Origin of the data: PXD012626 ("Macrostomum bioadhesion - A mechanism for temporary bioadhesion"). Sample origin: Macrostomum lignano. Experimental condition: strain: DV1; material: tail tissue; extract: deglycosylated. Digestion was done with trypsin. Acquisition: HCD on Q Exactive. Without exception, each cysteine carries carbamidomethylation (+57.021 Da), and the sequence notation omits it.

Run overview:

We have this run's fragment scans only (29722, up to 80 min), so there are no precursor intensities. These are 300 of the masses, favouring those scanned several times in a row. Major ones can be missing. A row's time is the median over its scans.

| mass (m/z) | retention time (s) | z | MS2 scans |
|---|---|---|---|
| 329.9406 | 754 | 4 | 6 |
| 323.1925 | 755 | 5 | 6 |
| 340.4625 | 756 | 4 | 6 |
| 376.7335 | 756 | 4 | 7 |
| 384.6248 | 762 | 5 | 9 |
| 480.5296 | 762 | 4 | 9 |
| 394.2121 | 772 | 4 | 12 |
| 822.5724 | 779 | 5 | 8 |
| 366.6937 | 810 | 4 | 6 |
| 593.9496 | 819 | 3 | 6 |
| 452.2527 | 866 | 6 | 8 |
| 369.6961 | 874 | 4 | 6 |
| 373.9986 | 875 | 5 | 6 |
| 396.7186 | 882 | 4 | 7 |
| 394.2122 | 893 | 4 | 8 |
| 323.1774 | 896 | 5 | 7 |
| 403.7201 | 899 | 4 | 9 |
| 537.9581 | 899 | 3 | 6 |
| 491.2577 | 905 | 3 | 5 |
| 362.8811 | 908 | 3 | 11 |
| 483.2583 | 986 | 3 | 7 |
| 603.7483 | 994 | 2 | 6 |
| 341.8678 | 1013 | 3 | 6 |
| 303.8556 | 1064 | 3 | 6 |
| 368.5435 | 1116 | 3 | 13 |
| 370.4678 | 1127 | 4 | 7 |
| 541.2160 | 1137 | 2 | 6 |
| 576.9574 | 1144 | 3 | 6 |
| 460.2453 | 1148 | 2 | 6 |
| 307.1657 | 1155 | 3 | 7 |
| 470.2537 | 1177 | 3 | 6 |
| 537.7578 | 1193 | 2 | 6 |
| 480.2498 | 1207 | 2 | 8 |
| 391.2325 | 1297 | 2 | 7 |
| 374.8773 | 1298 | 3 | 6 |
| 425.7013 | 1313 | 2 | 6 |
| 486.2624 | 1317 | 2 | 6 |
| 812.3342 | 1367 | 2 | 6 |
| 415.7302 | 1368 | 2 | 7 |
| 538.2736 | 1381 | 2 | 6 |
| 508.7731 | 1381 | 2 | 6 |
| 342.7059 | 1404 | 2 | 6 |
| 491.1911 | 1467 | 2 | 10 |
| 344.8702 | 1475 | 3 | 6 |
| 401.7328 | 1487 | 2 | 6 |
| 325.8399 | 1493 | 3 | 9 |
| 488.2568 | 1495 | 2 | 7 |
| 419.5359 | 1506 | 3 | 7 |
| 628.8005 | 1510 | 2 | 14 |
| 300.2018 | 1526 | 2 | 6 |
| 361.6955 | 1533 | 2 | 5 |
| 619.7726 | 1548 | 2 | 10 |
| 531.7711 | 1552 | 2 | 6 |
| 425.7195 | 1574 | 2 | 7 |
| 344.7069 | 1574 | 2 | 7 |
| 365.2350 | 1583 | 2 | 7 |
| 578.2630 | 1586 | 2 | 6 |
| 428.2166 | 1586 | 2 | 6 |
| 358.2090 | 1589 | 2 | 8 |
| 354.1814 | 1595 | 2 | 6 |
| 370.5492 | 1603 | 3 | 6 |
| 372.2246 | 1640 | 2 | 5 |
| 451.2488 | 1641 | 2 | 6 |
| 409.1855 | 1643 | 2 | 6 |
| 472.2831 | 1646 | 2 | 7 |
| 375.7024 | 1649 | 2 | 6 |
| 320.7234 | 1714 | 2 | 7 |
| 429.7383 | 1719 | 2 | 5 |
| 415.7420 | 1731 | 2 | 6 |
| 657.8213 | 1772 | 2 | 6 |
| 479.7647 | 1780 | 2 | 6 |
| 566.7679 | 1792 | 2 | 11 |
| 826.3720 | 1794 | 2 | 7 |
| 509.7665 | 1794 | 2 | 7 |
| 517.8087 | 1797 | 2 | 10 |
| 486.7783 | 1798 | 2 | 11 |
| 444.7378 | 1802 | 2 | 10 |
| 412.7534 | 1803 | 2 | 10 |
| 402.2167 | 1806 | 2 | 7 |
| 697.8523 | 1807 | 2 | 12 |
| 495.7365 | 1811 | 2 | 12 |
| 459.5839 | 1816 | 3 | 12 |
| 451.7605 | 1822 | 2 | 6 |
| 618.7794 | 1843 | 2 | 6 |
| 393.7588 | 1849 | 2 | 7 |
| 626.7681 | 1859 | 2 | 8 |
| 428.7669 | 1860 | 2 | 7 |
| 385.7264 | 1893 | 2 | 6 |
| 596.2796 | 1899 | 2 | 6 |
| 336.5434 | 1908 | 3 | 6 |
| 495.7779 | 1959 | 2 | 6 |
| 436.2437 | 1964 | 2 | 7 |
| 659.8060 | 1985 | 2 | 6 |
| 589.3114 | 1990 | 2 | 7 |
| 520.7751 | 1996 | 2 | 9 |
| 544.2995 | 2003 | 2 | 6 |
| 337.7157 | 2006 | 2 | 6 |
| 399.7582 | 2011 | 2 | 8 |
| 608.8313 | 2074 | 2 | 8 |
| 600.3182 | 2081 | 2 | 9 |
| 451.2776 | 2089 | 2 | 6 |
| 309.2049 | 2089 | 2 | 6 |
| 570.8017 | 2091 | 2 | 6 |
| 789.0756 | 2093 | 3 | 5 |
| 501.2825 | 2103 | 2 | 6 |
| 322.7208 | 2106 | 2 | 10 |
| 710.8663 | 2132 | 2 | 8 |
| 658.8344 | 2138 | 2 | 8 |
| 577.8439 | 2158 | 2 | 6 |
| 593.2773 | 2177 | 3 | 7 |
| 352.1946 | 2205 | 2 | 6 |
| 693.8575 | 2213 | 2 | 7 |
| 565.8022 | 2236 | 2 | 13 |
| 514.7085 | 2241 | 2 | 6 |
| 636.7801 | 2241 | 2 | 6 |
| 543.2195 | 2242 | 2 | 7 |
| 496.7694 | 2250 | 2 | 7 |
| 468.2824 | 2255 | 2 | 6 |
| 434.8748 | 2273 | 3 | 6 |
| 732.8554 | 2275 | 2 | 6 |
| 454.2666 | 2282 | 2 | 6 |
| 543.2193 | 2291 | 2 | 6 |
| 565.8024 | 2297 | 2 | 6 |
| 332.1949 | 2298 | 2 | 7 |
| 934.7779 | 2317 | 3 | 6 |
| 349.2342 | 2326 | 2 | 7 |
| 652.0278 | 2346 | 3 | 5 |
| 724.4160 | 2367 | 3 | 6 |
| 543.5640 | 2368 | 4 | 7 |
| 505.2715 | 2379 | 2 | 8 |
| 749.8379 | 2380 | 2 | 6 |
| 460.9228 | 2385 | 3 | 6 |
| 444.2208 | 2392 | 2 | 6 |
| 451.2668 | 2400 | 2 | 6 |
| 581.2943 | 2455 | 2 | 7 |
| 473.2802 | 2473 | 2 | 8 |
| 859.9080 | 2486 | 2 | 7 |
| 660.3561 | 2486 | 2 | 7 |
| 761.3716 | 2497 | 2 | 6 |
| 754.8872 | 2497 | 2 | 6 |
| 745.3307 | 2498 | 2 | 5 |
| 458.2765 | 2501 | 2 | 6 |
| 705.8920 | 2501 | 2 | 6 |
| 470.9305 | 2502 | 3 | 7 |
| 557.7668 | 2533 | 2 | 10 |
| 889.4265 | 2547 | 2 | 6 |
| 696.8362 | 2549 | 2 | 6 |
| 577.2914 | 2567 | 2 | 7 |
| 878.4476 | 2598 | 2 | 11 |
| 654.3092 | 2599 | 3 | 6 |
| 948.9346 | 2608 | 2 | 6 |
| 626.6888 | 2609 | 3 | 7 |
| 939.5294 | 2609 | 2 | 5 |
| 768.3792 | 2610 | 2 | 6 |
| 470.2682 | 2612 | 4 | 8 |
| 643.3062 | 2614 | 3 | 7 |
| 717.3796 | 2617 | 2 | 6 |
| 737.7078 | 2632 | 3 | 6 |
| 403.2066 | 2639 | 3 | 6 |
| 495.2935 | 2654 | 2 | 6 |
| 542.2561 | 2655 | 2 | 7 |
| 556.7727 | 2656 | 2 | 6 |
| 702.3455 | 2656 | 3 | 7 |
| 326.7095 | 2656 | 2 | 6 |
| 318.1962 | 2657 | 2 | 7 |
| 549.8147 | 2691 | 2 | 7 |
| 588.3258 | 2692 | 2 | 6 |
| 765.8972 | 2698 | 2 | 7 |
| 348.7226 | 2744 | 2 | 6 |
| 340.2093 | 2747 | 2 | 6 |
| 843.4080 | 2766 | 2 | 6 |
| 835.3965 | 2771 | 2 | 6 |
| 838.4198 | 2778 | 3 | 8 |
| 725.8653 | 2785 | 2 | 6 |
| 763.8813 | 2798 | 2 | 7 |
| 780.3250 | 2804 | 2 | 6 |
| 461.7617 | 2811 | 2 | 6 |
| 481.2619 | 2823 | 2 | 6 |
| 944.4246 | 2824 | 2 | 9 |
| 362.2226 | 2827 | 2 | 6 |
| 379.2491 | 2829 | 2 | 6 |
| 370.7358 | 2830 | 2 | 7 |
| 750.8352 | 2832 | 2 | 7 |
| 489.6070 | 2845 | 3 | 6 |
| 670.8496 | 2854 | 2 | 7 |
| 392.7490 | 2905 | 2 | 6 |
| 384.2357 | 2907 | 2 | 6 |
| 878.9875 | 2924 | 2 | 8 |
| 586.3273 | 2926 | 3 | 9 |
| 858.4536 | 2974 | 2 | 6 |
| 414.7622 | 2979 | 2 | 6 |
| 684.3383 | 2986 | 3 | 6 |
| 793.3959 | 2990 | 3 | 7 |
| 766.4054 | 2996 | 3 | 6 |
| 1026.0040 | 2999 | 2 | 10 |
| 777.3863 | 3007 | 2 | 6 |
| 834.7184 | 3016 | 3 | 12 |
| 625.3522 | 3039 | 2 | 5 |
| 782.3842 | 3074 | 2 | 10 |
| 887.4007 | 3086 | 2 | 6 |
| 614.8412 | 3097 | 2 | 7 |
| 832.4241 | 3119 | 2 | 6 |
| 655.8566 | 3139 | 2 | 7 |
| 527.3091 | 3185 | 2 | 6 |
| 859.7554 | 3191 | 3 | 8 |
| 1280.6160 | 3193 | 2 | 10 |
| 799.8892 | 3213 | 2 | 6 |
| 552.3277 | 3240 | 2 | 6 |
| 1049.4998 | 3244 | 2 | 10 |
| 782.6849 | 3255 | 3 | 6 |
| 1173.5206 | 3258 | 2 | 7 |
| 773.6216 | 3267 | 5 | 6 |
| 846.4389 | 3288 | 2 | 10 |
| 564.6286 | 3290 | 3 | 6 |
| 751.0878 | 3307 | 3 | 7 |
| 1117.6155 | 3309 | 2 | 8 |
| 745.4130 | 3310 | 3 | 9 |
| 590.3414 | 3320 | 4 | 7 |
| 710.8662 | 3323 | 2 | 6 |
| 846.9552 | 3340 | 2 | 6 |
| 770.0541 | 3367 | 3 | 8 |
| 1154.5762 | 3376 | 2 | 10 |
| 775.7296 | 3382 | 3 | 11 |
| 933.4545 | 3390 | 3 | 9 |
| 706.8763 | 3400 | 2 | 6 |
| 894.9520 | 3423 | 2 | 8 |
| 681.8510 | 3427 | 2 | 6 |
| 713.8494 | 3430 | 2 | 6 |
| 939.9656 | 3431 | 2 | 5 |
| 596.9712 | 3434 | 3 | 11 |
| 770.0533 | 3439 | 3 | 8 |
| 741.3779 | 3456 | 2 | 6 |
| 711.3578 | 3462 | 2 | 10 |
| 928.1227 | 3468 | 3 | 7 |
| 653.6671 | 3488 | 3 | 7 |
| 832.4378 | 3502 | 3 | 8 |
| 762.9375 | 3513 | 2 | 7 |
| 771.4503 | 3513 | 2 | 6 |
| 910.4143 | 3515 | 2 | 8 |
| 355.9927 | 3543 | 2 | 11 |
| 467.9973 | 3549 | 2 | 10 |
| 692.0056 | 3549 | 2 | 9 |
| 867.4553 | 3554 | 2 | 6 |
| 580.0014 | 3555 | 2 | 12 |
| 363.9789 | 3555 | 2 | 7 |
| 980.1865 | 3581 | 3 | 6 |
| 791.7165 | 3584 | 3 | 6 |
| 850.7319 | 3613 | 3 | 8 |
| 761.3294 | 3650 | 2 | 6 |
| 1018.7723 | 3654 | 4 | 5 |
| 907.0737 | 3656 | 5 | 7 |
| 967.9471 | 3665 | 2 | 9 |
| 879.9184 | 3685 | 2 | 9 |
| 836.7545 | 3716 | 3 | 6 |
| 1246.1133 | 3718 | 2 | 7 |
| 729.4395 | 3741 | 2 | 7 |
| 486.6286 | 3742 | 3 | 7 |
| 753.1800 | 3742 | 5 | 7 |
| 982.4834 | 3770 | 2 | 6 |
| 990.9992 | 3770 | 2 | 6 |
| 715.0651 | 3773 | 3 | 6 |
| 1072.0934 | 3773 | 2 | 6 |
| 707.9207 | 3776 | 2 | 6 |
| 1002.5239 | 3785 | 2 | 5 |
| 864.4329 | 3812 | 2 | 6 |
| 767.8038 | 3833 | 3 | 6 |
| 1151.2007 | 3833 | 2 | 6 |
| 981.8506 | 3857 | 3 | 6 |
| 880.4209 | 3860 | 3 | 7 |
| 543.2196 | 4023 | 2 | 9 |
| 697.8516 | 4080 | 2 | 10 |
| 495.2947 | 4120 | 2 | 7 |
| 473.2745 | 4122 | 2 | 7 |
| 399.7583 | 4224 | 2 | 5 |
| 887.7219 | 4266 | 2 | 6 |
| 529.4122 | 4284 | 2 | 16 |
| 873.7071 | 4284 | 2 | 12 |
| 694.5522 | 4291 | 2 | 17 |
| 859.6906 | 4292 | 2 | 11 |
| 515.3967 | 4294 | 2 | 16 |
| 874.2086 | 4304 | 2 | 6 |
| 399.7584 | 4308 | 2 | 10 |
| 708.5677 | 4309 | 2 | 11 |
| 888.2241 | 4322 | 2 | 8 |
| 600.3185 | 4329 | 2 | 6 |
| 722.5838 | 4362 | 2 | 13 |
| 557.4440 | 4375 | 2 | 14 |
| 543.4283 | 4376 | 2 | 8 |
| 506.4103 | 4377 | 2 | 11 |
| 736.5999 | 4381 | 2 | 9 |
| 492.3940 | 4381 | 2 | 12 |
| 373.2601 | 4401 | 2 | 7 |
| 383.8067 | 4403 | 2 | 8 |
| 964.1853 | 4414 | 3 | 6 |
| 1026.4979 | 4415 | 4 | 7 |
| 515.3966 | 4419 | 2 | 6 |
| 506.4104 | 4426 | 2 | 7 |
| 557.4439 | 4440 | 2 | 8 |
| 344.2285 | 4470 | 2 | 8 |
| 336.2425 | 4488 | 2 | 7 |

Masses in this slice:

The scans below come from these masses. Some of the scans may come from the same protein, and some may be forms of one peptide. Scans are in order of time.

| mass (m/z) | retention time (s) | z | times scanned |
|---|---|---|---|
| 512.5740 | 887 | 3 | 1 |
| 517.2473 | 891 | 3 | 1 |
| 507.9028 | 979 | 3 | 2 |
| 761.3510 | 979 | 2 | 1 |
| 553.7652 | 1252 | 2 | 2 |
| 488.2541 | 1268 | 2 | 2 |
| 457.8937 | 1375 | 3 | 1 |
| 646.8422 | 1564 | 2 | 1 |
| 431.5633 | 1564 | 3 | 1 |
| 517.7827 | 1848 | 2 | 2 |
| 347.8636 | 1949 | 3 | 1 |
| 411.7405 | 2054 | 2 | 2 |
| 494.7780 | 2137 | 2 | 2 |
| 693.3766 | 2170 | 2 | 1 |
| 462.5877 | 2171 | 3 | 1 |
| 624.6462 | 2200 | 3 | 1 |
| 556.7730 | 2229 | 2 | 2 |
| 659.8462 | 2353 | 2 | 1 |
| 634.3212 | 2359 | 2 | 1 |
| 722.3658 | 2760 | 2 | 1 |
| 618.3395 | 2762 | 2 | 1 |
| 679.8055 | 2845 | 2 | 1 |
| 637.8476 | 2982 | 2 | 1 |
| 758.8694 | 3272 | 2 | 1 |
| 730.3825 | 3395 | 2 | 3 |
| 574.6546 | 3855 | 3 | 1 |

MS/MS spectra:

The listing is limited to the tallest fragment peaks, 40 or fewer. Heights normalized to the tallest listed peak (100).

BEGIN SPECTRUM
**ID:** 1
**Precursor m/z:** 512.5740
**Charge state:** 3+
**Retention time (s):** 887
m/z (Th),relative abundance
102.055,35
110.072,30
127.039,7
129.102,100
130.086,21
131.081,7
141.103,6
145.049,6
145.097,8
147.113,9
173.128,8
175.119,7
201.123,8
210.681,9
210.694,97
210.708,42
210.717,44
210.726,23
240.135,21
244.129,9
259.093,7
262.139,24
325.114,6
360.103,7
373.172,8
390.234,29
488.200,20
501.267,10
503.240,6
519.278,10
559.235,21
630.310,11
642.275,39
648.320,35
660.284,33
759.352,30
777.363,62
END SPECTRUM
Explained peaks:
147.113 → y1 +K
262.139 → y2 +D
390.234 → y3 +K
519.278 → y4 +E
648.320 → y5 +E
777.363 → y6 +E
244.129 → b2 +KD
373.172 → b3 +E
488.200 → b4 +D
559.235 → b5 +A
660.284 → b6 +T
759.352 → b7 +V
129.102 → y1-H2O
130.086 → y1-NH3
501.267 → y4-H2O
630.310 → y5-H2O
642.275 → b6-H2O
173.128 → TV-CO internal
201.123 → TV internal
259.093 → EE internal
360.103 → DED internal
102.055 → imm. E
Assignment: KDEDATVEEEKDK (firm, 99%)

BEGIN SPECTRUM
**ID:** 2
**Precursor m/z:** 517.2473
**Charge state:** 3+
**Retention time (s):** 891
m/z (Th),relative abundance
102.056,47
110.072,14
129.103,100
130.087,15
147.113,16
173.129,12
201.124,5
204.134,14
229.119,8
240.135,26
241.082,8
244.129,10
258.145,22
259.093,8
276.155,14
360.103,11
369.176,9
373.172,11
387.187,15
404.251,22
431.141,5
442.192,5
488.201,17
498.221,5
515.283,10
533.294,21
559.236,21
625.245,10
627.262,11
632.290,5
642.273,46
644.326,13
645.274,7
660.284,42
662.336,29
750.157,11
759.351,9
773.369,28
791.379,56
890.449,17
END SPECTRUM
Explained peaks:
147.113 → y1 +K
276.155 → y2 +E
404.251 → y3 +K
533.294 → y4 +E
662.336 → y5 +E
791.379 → y6 +E
890.449 → y7 +V
244.129 → b2 +KD
373.172 → b3 +E
488.201 → b4 +D
559.236 → b5 +A
660.284 → b6 +T
759.351 → b7 +V
129.103 → y1-H2O
130.087 → y1-NH3
258.145 → y2-H2O
515.283 → y4-H2O
644.326 → y5-H2O
773.369 → y6-H2O
387.187 → y6-H2O++
642.273 → b6-H2O
632.290 → a6
173.129 → TV-CO internal
201.124 → TV internal
229.119 → VE internal
241.082 → EE-H2O internal
259.093 → EE internal
360.103 → DED internal
431.141 → DEDA internal
102.056 → imm. E
Assignment: KDEDATVEEEKEK (firm, 99%)

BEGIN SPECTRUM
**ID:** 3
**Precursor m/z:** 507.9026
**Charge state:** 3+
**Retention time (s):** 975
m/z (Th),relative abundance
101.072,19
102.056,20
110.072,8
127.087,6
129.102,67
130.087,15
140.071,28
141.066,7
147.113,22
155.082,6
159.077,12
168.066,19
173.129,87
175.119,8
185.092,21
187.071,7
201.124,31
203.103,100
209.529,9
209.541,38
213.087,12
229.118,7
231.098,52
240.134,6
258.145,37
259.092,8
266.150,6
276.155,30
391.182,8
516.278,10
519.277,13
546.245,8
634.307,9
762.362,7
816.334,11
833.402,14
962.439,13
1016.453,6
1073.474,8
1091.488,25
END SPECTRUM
Explained peaks:
147.113 → y1 +K
276.155 → y2 +E
391.182 → y3 +D
519.277 → y4 +K
634.307 → y5 +D
762.362 → y6 +Q
833.402 → y7 +A
962.439 → y8 +E
1091.488 → y9 +E
546.245 → y9++
231.098 → b2 +TE
129.102 → y1-H2O
130.087 → y1-NH3
258.145 → y2-H2O
1073.474 → y9-H2O
213.087 → b2-H2O
203.103 → a2
173.129 → TV-CO internal
201.124 → TV internal
229.118 → VE internal
259.092 → EE internal
101.072 → imm. Q
102.056 → imm. E
Assignment: TETVEEAQDKDEK (firm, 99%)

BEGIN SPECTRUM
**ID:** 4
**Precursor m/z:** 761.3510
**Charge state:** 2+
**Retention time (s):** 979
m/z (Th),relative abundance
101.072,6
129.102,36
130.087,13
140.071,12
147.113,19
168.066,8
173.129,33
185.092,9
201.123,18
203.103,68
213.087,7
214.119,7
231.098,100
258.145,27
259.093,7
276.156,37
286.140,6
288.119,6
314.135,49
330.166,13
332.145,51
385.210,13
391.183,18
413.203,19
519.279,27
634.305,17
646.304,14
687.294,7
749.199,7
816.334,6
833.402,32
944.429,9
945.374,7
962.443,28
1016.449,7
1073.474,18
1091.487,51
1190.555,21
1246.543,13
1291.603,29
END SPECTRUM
Same neutral mass as scan 3, in a different charge state and at about the same time. The peaks in common include scan 3's y1, y2, y3, y4, y5, y7, y8 and y9.
Explained peaks:
147.113 → y1 +K
276.156 → y2 +E
391.183 → y3 +D
519.279 → y4 +K
634.305 → y5 +D
833.402 → y7 +AQ
962.443 → y8 +E
1091.487 → y9 +E
1190.555 → y10 +V
1291.603 → y11 +T
646.304 → y11++
231.098 → b2 +TE
332.145 → b3 +T
1246.543 → b11
129.102 → y1-H2O
130.087 → y1-NH3
258.145 → y2-H2O
944.429 → y8-H2O
1073.474 → y9-H2O
213.087 → b2-H2O
314.135 → b3-H2O
413.203 → b4-H2O
203.103 → a2
173.129 → TV-CO internal
201.123 → TV internal
259.093 → EE internal
330.166 → ETV internal
101.072 → imm. Q
Assignment: TETVEEAQDKDEK (firm, 99%)

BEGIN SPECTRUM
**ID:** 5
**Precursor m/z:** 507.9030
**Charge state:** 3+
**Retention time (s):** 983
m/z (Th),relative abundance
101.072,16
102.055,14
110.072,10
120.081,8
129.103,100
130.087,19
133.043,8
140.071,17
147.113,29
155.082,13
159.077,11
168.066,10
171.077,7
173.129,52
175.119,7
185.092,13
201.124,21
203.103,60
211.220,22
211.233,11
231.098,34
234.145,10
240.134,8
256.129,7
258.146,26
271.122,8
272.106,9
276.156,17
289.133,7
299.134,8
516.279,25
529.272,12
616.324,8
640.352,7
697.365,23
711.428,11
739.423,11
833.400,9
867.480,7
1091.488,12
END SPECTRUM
Same neutral mass as scan 4, at another charge and at about the same time. The peaks in common include scan 4's b2, y1, y2, y7 and y9.
Explained peaks:
147.113 → y1 +K
276.156 → y2 +E
833.400 → y7
1091.488 → y9 +EE
231.098 → b2 +TE
129.103 → y1-H2O
130.087 → y1-NH3
258.146 → y2-H2O
203.103 → a2
101.072 → imm. Q
102.055 → imm. E
Assignment: TETVEEAQDKDEK (good, 90%)

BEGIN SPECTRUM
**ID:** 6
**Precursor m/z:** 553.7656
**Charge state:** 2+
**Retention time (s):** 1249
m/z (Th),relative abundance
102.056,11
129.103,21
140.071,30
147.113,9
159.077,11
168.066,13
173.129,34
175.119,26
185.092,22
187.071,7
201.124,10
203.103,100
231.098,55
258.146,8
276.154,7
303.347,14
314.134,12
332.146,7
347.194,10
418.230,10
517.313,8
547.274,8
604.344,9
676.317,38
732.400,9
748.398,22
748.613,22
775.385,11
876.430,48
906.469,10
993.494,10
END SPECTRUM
Explained peaks:
147.113 → y1 +K
276.154 → y2 +E
347.194 → y3 +A
418.230 → y4 +A
547.274 → y5 +E
676.317 → y6 +E
775.385 → y7 +V
876.430 → y8 +T
231.098 → b2 +TE
332.146 → b3 +T
129.103 → y1-H2O
258.146 → y2-H2O
314.134 → b3-H2O
203.103 → a2
173.129 → TV-CO internal
201.124 → TV internal
102.056 → imm. E
Assignment: TETVEEAAEK (firm, 99%)

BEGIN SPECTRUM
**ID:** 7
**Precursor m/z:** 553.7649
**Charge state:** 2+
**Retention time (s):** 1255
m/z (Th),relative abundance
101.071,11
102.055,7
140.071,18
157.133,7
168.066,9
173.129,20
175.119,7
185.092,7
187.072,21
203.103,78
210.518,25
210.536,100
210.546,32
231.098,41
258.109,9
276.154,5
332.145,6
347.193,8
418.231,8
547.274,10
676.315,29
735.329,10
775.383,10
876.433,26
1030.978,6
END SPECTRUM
The same precursor as scan 6 and at about the same time. Recurring here: that scan's b3, y2, y3, y4, y5, y6, y7 and y8.
Explained peaks:
276.154 → y2 +EK
347.193 → y3 +A
418.231 → y4 +A
547.274 → y5 +E
676.315 → y6 +E
775.383 → y7 +V
876.433 → y8 +T
231.098 → b2 +TE
332.145 → b3 +T
203.103 → a2
102.055 → imm. E
Assignment: TETVEEAAEK (firm, 99%)

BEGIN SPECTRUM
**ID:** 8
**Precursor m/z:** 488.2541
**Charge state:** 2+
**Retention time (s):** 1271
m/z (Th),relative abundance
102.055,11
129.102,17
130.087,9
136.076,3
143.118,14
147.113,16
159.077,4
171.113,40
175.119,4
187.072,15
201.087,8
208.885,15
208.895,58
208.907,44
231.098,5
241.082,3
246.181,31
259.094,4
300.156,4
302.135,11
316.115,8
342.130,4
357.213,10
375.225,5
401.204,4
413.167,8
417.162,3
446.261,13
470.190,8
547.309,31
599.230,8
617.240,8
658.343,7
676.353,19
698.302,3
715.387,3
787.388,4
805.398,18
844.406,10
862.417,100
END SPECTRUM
Explained peaks:
147.113 → y1 +K
246.181 → y2 +V
375.225 → y3 +E
446.261 → y4 +A
547.309 → y5 +T
676.353 → y6 +E
805.398 → y7 +E
862.417 → y8 +G
171.113 → b2 +IG
300.156 → b3 +E
129.102 → y1-H2O
130.087 → y1-NH3
357.213 → y3-H2O
658.343 → y6-H2O
787.388 → y7-H2O
844.406 → y8-H2O
143.118 → a2
159.077 → GE-CO internal
187.072 → GE internal
201.087 → AE internal
231.098 → ET internal
241.082 → EE-H2O internal
259.094 → EE internal
302.135 → ETA internal
316.115 → GEE internal
401.204 → TAEV internal
417.162 → GEET internal
102.055 → imm. E
Assignment: IGEETAEVK (firm, 99%)

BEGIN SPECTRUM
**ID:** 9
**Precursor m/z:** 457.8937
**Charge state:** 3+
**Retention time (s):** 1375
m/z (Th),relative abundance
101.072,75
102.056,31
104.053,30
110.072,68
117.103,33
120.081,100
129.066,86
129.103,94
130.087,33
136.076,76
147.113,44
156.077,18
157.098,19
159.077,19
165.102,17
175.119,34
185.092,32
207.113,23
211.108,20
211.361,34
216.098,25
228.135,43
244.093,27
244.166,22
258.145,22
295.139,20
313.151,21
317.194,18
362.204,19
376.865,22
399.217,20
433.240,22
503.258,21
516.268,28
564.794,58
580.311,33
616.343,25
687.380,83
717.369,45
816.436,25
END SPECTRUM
Explained peaks:
147.113 → y1 +K
362.204 → y3 +SQ
433.240 → y4 +A
580.311 → y5 +F
717.369 → y6 +H
816.436 → y7 +V
516.268 → y9++ +SQ
564.794 → y10++ +P
376.865 → y10+++
129.066 → b2 +AG
244.093 → b3 +D
129.103 → y1-H2O
130.087 → y1-NH3
258.145 → y2-NH3
101.072 → a2
216.098 → a3
157.098 → PS-CO internal
159.077 → AS internal
185.092 → PS internal
228.135 → QV internal
295.139 → PSQ-H2O internal
313.151 → PSQ internal
110.072 → imm. H
120.081 → imm. F
Assignment: AGDPSQVHFASQK (firm, 99%)

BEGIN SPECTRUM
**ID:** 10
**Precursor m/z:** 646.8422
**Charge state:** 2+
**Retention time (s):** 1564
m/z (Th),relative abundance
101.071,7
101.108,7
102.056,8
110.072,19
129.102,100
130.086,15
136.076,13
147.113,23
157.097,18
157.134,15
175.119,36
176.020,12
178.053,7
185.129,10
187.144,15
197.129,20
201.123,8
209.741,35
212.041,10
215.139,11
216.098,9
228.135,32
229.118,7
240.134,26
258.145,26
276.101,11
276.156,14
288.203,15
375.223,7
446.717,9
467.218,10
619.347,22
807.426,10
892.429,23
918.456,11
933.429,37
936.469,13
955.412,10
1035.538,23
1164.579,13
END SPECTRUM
Explained peaks:
147.113 → y1 +K
276.156 → y2 +E
375.223 → y3 +V
619.347 → y5 +PF
807.426 → y7 +TS
936.469 → y8 +E
1035.538 → y9 +V
1164.579 → y10 +E
258.145 → b2 +KE
918.456 → b8
129.102 → y1-H2O
130.086 → y1-NH3
240.134 → b2-H2O
101.108 → a1
102.056 → imm. E
Assignment: KEVETSPFVEK (firm, 99%)

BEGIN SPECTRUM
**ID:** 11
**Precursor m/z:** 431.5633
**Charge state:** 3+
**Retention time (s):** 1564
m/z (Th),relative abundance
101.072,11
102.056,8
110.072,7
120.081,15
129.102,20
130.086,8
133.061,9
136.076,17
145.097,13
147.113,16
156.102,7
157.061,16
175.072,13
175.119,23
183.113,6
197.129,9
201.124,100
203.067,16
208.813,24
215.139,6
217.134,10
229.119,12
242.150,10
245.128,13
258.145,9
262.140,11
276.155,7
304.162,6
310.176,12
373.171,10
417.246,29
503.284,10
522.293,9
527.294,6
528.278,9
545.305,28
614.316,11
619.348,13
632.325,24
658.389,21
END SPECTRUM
The same neutral mass as scan 10, in a different charge state and at about the same time. The peaks in common include scan 10's b2, y1, y2 and y5.
Explained peaks:
147.113 → y1 +K
276.155 → y2 +E
522.293 → y4 +FV
619.348 → y5 +P
310.176 → y5++
258.145 → b2 +KE
129.102 → y1-H2O
130.086 → y1-NH3
102.056 → imm. E
120.081 → imm. F
Assignment: KEVETSPFVEK (good, 90%)

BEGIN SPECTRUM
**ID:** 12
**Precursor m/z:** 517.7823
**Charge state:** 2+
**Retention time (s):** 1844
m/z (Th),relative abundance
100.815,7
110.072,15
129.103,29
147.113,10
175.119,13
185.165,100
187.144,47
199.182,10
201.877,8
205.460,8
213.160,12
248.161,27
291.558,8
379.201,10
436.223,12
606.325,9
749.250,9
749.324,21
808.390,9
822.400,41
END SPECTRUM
Explained peaks:
147.113 → y1 +K
248.161 → y2 +T
379.201 → y3 +M
436.223 → y4 +G
606.325 → y6 +GI
822.400 → y8 +DT
213.160 → b2 +VI
129.103 → y1-H2O
185.165 → a2
Assignment: VIDTGIGMTK (firm, 99%)

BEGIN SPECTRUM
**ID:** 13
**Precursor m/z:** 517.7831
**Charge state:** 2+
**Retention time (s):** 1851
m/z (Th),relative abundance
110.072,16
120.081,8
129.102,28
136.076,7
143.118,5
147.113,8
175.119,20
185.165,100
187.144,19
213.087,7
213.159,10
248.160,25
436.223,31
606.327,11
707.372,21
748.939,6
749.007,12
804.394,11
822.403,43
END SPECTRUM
Same precursor as scan 12 and at about the same time. Recurring here: that scan's b2, y1, y2, y4, y6 and y8.
Explained peaks:
147.113 → y1 +K
248.160 → y2 +T
436.223 → y4 +GM
606.327 → y6 +GI
707.372 → y7 +T
822.403 → y8 +D
213.159 → b2 +VI
129.102 → y1-H2O
804.394 → y8-H2O
185.165 → a2
Assignment: VIDTGIGMTK (firm, 99%)

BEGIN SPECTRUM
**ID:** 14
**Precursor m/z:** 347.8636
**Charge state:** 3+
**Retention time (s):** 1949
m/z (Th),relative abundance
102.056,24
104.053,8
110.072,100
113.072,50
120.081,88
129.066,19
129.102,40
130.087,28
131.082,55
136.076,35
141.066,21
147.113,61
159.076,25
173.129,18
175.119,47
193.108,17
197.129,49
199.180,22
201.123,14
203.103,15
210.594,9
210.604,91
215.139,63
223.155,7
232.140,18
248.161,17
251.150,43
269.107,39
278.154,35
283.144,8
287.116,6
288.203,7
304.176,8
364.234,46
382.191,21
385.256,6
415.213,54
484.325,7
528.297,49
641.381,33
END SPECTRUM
Explained peaks:
147.113 → y1 +K
278.154 → y2 +M
415.213 → y3 +H
528.297 → y4 +L
641.381 → y5 +I
159.076 → b2 +GT
129.102 → y1-H2O
130.087 → y1-NH3
141.066 → b2-H2O
131.082 → a2
364.234 → ILH internal
382.191 → LHM internal
102.056 → imm. E
104.053 → imm. M
110.072 → imm. H
Assignment: GTEIILHMK (good, 95%)

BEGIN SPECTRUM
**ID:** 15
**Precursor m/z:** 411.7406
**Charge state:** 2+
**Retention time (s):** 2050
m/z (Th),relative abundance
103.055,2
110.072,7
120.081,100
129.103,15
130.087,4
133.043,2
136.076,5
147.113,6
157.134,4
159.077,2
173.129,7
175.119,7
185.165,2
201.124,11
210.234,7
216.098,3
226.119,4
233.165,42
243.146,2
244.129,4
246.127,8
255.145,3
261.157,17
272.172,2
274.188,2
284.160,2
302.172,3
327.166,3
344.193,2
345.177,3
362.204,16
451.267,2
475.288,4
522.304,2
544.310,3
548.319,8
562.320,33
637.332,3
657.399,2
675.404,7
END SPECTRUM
Explained peaks:
147.113 → y1 +K
362.204 → y3 +TN
475.288 → y4 +L
675.404 → y6 +LS
261.157 → b2 +FL
562.320 → b5 +SLT
129.103 → y1-H2O
130.087 → y1-NH3
243.146 → y2-H2O
244.129 → y2-NH3
344.193 → y3-H2O
345.177 → y3-NH3
657.399 → y6-H2O
544.310 → b5-H2O
233.165 → a2
173.129 → LS-CO internal
201.124 → LS internal
216.098 → TN internal
284.160 → SLT-H2O internal
302.172 → SLT internal
120.081 → imm. F
Assignment: FLSLTNK (firm, 99%)

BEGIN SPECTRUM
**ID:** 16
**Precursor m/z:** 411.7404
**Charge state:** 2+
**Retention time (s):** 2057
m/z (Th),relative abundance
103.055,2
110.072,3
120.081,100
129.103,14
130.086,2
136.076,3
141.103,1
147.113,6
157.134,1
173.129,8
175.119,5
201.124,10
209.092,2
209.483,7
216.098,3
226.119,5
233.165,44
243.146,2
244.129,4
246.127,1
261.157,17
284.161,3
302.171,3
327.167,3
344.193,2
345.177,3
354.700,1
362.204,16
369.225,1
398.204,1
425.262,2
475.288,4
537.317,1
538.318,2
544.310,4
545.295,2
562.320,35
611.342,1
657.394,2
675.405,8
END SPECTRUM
The same precursor as scan 15 and at about the same time. Recurring here: that scan's b2, b5, y1, y3, y4 and y6.
Explained peaks:
147.113 → y1 +K
362.204 → y3 +TN
475.288 → y4 +L
675.405 → y6 +LS
261.157 → b2 +FL
562.320 → b5 +SLT
129.103 → y1-H2O
130.086 → y1-NH3
243.146 → y2-H2O
244.129 → y2-NH3
344.193 → y3-H2O
345.177 → y3-NH3
545.295 → y5-NH3
657.394 → y6-H2O
544.310 → b5-H2O
233.165 → a2
173.129 → LS-CO internal
201.124 → LS internal
216.098 → TN internal
284.161 → SLT-H2O internal
302.171 → SLT internal
120.081 → imm. F
Assignment: FLSLTNK (firm, 99%)

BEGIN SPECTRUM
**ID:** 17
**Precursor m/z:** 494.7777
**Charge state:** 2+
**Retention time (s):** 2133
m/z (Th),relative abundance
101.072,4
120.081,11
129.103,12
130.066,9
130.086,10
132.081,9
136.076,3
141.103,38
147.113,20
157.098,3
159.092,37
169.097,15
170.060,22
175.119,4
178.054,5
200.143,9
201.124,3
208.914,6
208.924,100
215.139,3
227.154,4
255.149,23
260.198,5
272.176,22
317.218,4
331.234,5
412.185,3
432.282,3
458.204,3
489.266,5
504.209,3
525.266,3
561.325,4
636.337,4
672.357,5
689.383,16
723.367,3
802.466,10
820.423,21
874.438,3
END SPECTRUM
Explained peaks:
147.113 → y1 +K
260.198 → y2 +L
331.234 → y3 +A
432.282 → y4 +T
561.325 → y5 +E
689.383 → y6 +Q
802.466 → y7 +L
129.103 → y1-H2O
130.086 → y1-NH3
672.357 → y6-NH3
272.176 → a2
101.072 → imm. Q
159.092 → imm. W
Assignment: WLQETALK (firm, 99%)
Probably co-isolated: APPSFGDLGK (2+), giving b2 169.097, y3 317.218, y5 489.266, y6 636.337, y7 723.367, y8 820.423

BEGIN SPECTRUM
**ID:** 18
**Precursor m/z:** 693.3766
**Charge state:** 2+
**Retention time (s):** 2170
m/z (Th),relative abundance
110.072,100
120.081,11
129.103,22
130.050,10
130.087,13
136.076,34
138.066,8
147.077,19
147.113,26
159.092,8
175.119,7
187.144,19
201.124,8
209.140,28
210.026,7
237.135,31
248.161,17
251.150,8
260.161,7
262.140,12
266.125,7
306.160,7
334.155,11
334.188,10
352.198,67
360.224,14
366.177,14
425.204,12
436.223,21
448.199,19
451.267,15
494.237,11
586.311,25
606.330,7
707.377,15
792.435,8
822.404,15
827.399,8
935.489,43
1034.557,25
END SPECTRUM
Against scan 13, the neutral mass is about 351.19 Da heavier. Shared peaks include scan 13's y1, y2, y4, y6, y7 and y8.
Explained peaks:
147.113 → y1 +K
248.161 → y2 +T
436.223 → y4 +GM
606.330 → y6 +GI
707.377 → y7 +T
822.404 → y8 +D
935.489 → y9 +I
1034.557 → y10 +V
586.311 → y11++ +H
352.198 → b3 +TLH
451.267 → b4 +V
129.103 → y1-H2O
130.087 → y1-NH3
334.188 → b3-H2O
187.144 → a2
209.140 → HV-CO internal
237.135 → HV internal
251.150 → LH internal
110.072 → imm. H
Assignment: TLHVIDTGIGMTK (firm, 99%)

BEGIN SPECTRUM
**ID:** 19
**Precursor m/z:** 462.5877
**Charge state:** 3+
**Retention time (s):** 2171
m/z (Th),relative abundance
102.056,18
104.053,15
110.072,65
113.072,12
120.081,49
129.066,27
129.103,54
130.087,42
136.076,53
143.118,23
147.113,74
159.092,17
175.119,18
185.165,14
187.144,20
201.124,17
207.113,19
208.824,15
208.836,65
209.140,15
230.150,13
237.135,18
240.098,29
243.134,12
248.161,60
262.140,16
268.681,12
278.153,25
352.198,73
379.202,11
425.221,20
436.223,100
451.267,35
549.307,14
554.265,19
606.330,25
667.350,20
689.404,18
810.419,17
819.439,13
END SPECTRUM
Same neutral mass as scan 18, in a different charge state and at about the same time. Recurring here: that scan's b3, b4, y1, y2, y4 and y6.
Explained peaks:
147.113 → y1 +K
248.161 → y2 +T
379.202 → y3 +M
436.223 → y4 +G
549.307 → y5 +I
606.330 → y6 +G
352.198 → b3 +TLH
451.267 → b4 +V
129.103 → y1-H2O
130.087 → y1-NH3
230.150 → y2-H2O
819.439 → b8-H2O
187.144 → a2
209.140 → HV-CO internal
237.135 → HV internal
104.053 → imm. M
110.072 → imm. H
Assignment: TLHVIDTGIGMTK (firm, 99%)

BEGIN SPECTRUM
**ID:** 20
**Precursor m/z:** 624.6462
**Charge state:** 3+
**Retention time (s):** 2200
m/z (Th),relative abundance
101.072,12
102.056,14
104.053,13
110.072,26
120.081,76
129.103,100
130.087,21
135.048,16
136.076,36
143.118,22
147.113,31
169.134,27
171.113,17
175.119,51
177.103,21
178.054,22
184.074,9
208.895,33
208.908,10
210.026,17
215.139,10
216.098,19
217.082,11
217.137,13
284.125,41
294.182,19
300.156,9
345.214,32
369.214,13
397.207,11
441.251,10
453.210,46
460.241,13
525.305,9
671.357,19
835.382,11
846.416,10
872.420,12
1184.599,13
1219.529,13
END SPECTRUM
Explained peaks:
147.113 → y1 +K
294.182 → y2 +F
441.251 → y3 +F
846.416 → y6 +YNQ
1219.529 → y9 +DEE
872.420 → y14++
525.305 → b5
129.103 → y1-H2O
130.087 → y1-NH3
284.125 → PAD internal
300.156 → ADI internal
397.207 → PADI internal
101.072 → imm. Q
102.056 → imm. E
120.081 → imm. F
136.076 → imm. Y
Assignment: KPADIKDEEYNQFFK (firm, 99%)

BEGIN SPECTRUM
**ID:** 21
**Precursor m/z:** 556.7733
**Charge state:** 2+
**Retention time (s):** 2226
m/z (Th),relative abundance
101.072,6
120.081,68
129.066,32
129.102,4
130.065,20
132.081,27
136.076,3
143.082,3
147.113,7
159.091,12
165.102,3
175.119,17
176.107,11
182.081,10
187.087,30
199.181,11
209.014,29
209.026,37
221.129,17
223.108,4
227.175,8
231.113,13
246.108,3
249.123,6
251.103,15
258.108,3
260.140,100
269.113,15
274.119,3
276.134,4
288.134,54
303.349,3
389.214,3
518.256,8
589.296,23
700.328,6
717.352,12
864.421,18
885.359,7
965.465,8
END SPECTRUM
Explained peaks:
175.119 → y1 +R
389.214 → y3 +VD
518.256 → y4 +E
589.296 → y5 +A
717.352 → y6 +Q
864.421 → y7 +F
965.465 → y8 +T
249.123 → b2 +FT
700.328 → y6-NH3
231.113 → b2-H2O
221.129 → a2
101.072 → imm. Q
120.081 → imm. F
Assignment: FTFQAEVDR (firm, 99%)

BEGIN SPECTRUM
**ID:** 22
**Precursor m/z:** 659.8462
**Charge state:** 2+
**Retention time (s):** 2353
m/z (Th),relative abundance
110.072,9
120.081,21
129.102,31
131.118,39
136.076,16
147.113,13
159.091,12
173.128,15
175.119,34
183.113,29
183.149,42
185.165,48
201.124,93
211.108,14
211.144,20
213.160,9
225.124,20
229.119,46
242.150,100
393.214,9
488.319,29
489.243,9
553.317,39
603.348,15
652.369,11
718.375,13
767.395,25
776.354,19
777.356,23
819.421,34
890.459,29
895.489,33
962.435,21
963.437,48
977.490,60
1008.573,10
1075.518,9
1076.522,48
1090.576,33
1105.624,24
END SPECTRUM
Explained peaks:
175.119 → y1 +R
488.319 → y4 +LSI
603.348 → y5 +D
718.375 → y6 +D
819.421 → y7 +T
890.459 → y8 +A
977.490 → y9 +S
1090.576 → y10 +L
229.119 → b2 +EV
211.108 → b2-H2O
201.124 → a2
Assignment: EVLSATDDLSIR (firm, 99%)
Probably co-isolated: LQLWDTAGQER (2+), giving b2 242.150, y4 489.243, y7 776.354, y8 962.435, y9 1075.518

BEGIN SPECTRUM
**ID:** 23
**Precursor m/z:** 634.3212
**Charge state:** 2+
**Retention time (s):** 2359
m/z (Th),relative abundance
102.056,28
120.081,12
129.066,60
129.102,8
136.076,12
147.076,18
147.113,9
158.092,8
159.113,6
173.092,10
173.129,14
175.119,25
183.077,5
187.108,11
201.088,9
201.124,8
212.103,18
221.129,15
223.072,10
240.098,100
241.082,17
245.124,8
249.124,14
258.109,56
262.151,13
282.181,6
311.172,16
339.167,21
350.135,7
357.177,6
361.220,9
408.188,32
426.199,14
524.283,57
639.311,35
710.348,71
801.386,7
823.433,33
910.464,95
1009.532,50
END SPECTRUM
Explained peaks:
175.119 → y1 +R
262.151 → y2 +S
361.220 → y3 +V
524.283 → y4 +Y
639.311 → y5 +D
710.348 → y6 +A
823.433 → y7 +L
910.464 → y8 +S
1009.532 → y9 +V
258.109 → b2 +EQ
357.177 → b3 +V
158.092 → y1-NH3
245.124 → y2-NH3
240.098 → b2-H2O
241.082 → b2-NH3
339.167 → b3-H2O
426.199 → b4-H2O
102.056 → a1
159.113 → VS-CO internal
173.129 → SL-CO internal
187.108 → VS internal
201.124 → SL internal
350.135 → ADY internal
136.076 → imm. Y
Assignment: EQVSLADYVSR via the M+1 peak (firm, 99%)

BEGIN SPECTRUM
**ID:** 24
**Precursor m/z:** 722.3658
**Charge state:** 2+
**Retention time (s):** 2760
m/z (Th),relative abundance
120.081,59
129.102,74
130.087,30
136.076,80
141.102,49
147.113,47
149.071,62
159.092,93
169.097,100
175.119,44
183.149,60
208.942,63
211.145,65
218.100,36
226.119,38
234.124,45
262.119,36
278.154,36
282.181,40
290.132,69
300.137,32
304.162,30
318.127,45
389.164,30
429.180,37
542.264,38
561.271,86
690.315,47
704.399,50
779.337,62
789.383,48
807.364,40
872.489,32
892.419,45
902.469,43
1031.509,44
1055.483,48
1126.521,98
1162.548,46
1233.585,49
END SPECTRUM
Explained peaks:
147.113 → y1 +K
278.154 → y2 +M
561.271 → y5 +GPE
690.315 → y6 +E
789.383 → y7 +V
902.469 → y8 +L
1031.509 → y9 +E
1162.548 → y10 +M
1233.585 → y11 +A
211.145 → b2 +LP
282.181 → b3 +A
542.264 → b5 +ME
129.102 → y1-H2O
130.087 → y1-NH3
183.149 → a2
300.137 → PAM internal
429.180 → PAME internal
Assignment: LPAMELVEGPEMK (firm, 99%)

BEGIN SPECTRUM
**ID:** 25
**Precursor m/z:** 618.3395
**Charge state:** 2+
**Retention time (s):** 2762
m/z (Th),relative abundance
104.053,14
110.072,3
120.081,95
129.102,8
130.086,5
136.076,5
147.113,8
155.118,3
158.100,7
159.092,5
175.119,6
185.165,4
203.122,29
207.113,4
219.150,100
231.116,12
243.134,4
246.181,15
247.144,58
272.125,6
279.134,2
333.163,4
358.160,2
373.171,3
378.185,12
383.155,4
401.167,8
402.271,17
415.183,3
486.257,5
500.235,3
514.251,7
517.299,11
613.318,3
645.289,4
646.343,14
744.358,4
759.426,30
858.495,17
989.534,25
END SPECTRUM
Explained peaks:
147.113 → y1 +K
246.181 → y2 +V
402.271 → y4 +GV
517.299 → y5 +D
646.343 → y6 +E
759.426 → y7 +I
858.495 → y8 +V
989.534 → y9 +M
247.144 → b2 +FV
378.185 → b3 +M
129.102 → y1-H2O
130.086 → y1-NH3
219.150 → a2
203.122 → VM-CO internal
231.116 → VM internal
243.134 → IE internal
272.125 → DGV internal
358.160 → IED internal
401.167 → EDGV internal
415.183 → IEDG internal
104.053 → imm. M
120.081 → imm. F
Assignment: FVMVIEDGVVK (firm, 99%)

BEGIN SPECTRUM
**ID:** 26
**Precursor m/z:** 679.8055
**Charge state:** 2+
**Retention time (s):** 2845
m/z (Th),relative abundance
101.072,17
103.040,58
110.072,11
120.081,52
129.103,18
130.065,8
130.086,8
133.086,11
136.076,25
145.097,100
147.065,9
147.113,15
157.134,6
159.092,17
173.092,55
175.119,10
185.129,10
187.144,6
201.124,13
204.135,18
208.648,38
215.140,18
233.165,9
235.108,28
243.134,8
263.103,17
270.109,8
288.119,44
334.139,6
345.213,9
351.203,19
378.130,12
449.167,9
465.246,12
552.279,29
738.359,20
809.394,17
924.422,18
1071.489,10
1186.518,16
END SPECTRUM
Explained peaks:
147.113 → y1 +K
204.135 → y2 +G
351.203 → y3 +F
465.246 → y4 +N
552.279 → y5 +S
738.359 → y6 +W
809.394 → y7 +A
924.422 → y8 +D
1071.489 → y9 +F
1186.518 → y10 +D
173.092 → b2 +TA
288.119 → b3 +D
129.103 → y1-H2O
130.086 → y1-NH3
270.109 → b3-H2O
145.097 → a2
235.108 → DF-CO internal
263.103 → DF internal
334.139 → ADF internal
378.130 → DFD internal
449.167 → ADFD internal
120.081 → imm. F
159.092 → imm. W
Assignment: TADFDAWSNFGK (firm, 99%)

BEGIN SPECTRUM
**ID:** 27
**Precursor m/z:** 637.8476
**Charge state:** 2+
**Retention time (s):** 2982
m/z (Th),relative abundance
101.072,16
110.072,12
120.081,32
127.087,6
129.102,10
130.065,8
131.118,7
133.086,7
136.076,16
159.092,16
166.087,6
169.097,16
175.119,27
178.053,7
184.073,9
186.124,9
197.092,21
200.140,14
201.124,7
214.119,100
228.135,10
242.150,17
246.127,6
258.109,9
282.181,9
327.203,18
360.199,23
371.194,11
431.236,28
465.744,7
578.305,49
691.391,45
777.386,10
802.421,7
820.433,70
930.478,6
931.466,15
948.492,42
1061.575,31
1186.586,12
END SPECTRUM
Explained peaks:
175.119 → y1 +R
360.199 → y3 +GQ
431.236 → y4 +A
578.305 → y5 +F
691.391 → y6 +L
820.433 → y7 +E
948.492 → y8 +Q
1061.575 → y9 +L
214.119 → b2 +VN
327.203 → b3 +L
802.421 → y7-H2O
930.478 → y8-H2O
931.466 → y8-NH3
465.744 → y8-H2O++
197.092 → b2-NH3
186.124 → a2
200.140 → NL-CO internal
228.135 → NL internal
242.150 → LQ internal
258.109 → QE internal
371.194 → LQE internal
101.072 → imm. Q
120.081 → imm. F
Assignment: VNLQELFAGQR (firm, 99%)

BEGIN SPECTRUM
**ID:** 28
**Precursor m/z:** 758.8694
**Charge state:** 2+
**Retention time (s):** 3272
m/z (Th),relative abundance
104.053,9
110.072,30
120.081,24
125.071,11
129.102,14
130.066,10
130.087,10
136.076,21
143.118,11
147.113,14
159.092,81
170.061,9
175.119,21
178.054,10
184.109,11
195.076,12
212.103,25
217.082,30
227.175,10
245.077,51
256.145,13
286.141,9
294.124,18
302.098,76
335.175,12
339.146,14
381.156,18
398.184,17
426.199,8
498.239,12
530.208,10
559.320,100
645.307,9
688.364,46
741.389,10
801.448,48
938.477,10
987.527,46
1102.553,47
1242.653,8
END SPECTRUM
Explained peaks:
175.119 → y1 +R
559.320 → y5
688.364 → y6 +E
801.448 → y7 +L
987.527 → y8 +W
1102.553 → y9 +D
245.077 → b2 +DE
302.098 → b3 +G
530.208 → b5 +LD
217.082 → a2
286.141 → GLD internal
159.092 → imm. W
Assignment: DEGLDWLEPSSLR (firm, 99%)

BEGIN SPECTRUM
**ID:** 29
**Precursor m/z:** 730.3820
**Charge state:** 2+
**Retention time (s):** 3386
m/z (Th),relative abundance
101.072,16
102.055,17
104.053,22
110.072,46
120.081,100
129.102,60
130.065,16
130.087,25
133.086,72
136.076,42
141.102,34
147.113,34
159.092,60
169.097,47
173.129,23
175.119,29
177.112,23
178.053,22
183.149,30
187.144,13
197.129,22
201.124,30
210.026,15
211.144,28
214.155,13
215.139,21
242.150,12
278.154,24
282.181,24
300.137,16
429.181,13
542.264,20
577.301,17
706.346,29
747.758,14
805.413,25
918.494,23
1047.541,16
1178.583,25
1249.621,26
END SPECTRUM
Explained peaks:
147.113 → y1 +K
278.154 → y2 +M
577.301 → y5 +GLE
706.346 → y6 +E
805.413 → y7 +V
918.494 → y8 +L
1047.541 → y9 +E
1178.583 → y10 +M
1249.621 → y11 +A
211.144 → b2 +LP
282.181 → b3 +A
542.264 → b5 +ME
129.102 → y1-H2O
130.087 → y1-NH3
183.149 → a2
300.137 → PAM internal
429.181 → PAME internal
102.055 → imm. E
104.053 → imm. M
Assignment: LPAMELVEGLEMK (firm, 99%)

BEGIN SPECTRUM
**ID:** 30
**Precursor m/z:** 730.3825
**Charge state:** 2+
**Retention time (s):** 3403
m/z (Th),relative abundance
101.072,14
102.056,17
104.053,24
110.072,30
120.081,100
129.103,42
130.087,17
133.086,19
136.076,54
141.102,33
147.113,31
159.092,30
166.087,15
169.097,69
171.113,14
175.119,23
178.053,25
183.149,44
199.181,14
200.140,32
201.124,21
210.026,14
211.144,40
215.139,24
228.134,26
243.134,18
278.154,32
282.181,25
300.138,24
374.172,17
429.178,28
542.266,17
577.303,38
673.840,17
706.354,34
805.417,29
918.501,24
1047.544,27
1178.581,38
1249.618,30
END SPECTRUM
Same precursor as scan 29 and at about the same time. Recurring here: scan 29's y1, y2, y5, y7, y8, y9, y10 and y11.
Explained peaks:
147.113 → y1 +K
278.154 → y2 +M
577.303 → y5 +GLE
805.417 → y7 +VE
918.501 → y8 +L
1047.544 → y9 +E
1178.581 → y10 +M
1249.618 → y11 +A
673.840 → y12++ +P
211.144 → b2 +LP
282.181 → b3 +A
542.266 → b5 +ME
129.103 → y1-H2O
130.087 → y1-NH3
183.149 → a2
300.138 → PAM internal
374.172 → MEL internal
429.178 → PAME internal
102.056 → imm. E
104.053 → imm. M
Assignment: LPAMELVEGLEMK (firm, 99%)

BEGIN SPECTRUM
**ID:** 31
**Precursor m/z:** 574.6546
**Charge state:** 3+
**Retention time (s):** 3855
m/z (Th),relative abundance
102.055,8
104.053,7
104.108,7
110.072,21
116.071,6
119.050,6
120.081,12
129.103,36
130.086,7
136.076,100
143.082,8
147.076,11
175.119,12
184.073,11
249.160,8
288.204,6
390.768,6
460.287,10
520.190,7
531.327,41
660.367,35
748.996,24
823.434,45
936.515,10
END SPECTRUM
Explained peaks:
175.119 → y1 +R
288.204 → y2 +L
460.287 → y4 +AT
531.327 → y5 +A
660.367 → y6 +E
823.434 → y7 +Y
936.515 → y8 +L
143.082 → AA internal
102.055 → imm. E
136.076 → imm. Y
Assignment: STAQLATILYEAATLR (good, 90%)

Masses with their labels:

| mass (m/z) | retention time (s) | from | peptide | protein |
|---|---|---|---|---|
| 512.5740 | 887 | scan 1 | KDEDATVEEEKDK | a variant or close relative of Histidine kinase/HSP90-like ATPase domain-containing protein (A0A267DKT5) |
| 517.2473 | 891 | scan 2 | KDEDATVEEEKEK | Histidine kinase/HSP90-like ATPase domain-containing protein (A0A267DKT5) |
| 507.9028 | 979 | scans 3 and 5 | TETVEEAQDKDEK | a variant or close relative of Histidine kinase/HSP90-like ATPase domain-containing protein (A0A267DKT5) |
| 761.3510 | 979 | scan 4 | TETVEEAQDKDEK | a variant or close relative of Histidine kinase/HSP90-like ATPase domain-containing protein (A0A267DKT5) |
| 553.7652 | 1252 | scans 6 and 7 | TETVEEAAEK | Histidine kinase/HSP90-like ATPase domain-containing protein (A0A267DKT5) |
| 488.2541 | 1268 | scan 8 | IGEETAEVK | Histidine kinase/HSP90-like ATPase domain-containing protein (A0A267DKT5) |
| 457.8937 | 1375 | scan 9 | AGDPSQVHFASQK | Histidine kinase/HSP90-like ATPase domain-containing protein (A0A267DKT5) |
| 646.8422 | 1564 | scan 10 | KEVETSPFVEK | Histidine kinase/HSP90-like ATPase domain-containing protein (A0A267DKT5) |
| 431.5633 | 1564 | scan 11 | KEVETSPFVEK | Histidine kinase/HSP90-like ATPase domain-containing protein (A0A267DKT5) |
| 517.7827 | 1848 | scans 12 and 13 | VIDTGIGMTK | Histidine kinase/HSP90-like ATPase domain-containing protein (A0A267DKT5) |
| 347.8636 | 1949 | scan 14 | GTEIILHMK | Histidine kinase/HSP90-like ATPase domain-containing protein (A0A267DKT5) |
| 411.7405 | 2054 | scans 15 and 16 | FLSLTNK | Histidine kinase/HSP90-like ATPase domain-containing protein (A0A267DKT5) |
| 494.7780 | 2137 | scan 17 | WLQETALK | Histidine kinase/HSP90-like ATPase domain-containing protein (A0A267DKT5) |
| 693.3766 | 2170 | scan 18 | TLHVIDTGIGMTK | Histidine kinase/HSP90-like ATPase domain-containing protein (A0A267DKT5) |
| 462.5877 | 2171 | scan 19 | TLHVIDTGIGMTK | Histidine kinase/HSP90-like ATPase domain-containing protein (A0A267DKT5) |
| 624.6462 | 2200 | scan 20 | KPADIKDEEYNQFFK | a variant or close relative of Histidine kinase/HSP90-like ATPase domain-containing protein (A0A267DKT5) |
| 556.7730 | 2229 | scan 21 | FTFQAEVDR | Histidine kinase/HSP90-like ATPase domain-containing protein (A0A267DKT5) |
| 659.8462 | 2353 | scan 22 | EVLSATDDLSIR | Histidine kinase/HSP90-like ATPase domain-containing protein (A0A267DKT5) |
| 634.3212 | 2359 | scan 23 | EQVSLADYVSR via the M+1 peak | Histidine kinase/HSP90-like ATPase domain-containing protein (A0A267DKT5) |
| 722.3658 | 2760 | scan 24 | LPAMELVEGPEMK | Peroxiredoxin-5, mitochondrial (A0A1I8I5Z7) |
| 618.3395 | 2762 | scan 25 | FVMVIEDGVVK | Peroxiredoxin-5, mitochondrial (A0A1I8I5Z7) |
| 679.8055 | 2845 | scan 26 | TADFDAWSNFGK | Histidine kinase/HSP90-like ATPase domain-containing protein (A0A267DKT5) |
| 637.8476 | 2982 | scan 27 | VNLQELFAGQR | Peroxiredoxin-5, mitochondrial (A0A1I8I5Z7) |
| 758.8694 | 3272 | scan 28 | DEGLDWLEPSSLR | Histidine kinase/HSP90-like ATPase domain-containing protein (A0A267DKT5) |
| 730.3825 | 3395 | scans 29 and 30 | LPAMELVEGLEMK | a variant or close relative of Peroxiredoxin-5, mitochondrial (A0A1I8I5Z7) |
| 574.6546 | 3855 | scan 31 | STAQLATILYEAATLR | a variant or close relative of Histidine kinase/HSP90-like ATPase domain-containing protein (A0A267DKT5) |

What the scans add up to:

- Scans 1, 2, 3, 4, 5, 6, 7, 8, 9, 10, 11, 12, 13, 14, 15, 16, 17, 18, 19, 20, 21, 22, 23, 26, 28 and 31: 19 peptides of Histidine kinase/HSP90-like ATPase domain-containing protein (BOX15_Mlig026879g2, A0A267DKT5) or of its close relatives.
- Scans 24, 25, 27, 29 and 30: 4 peptides of Peroxiredoxin-5, mitochondrial (A0A1I8I5Z7) or of its close relatives.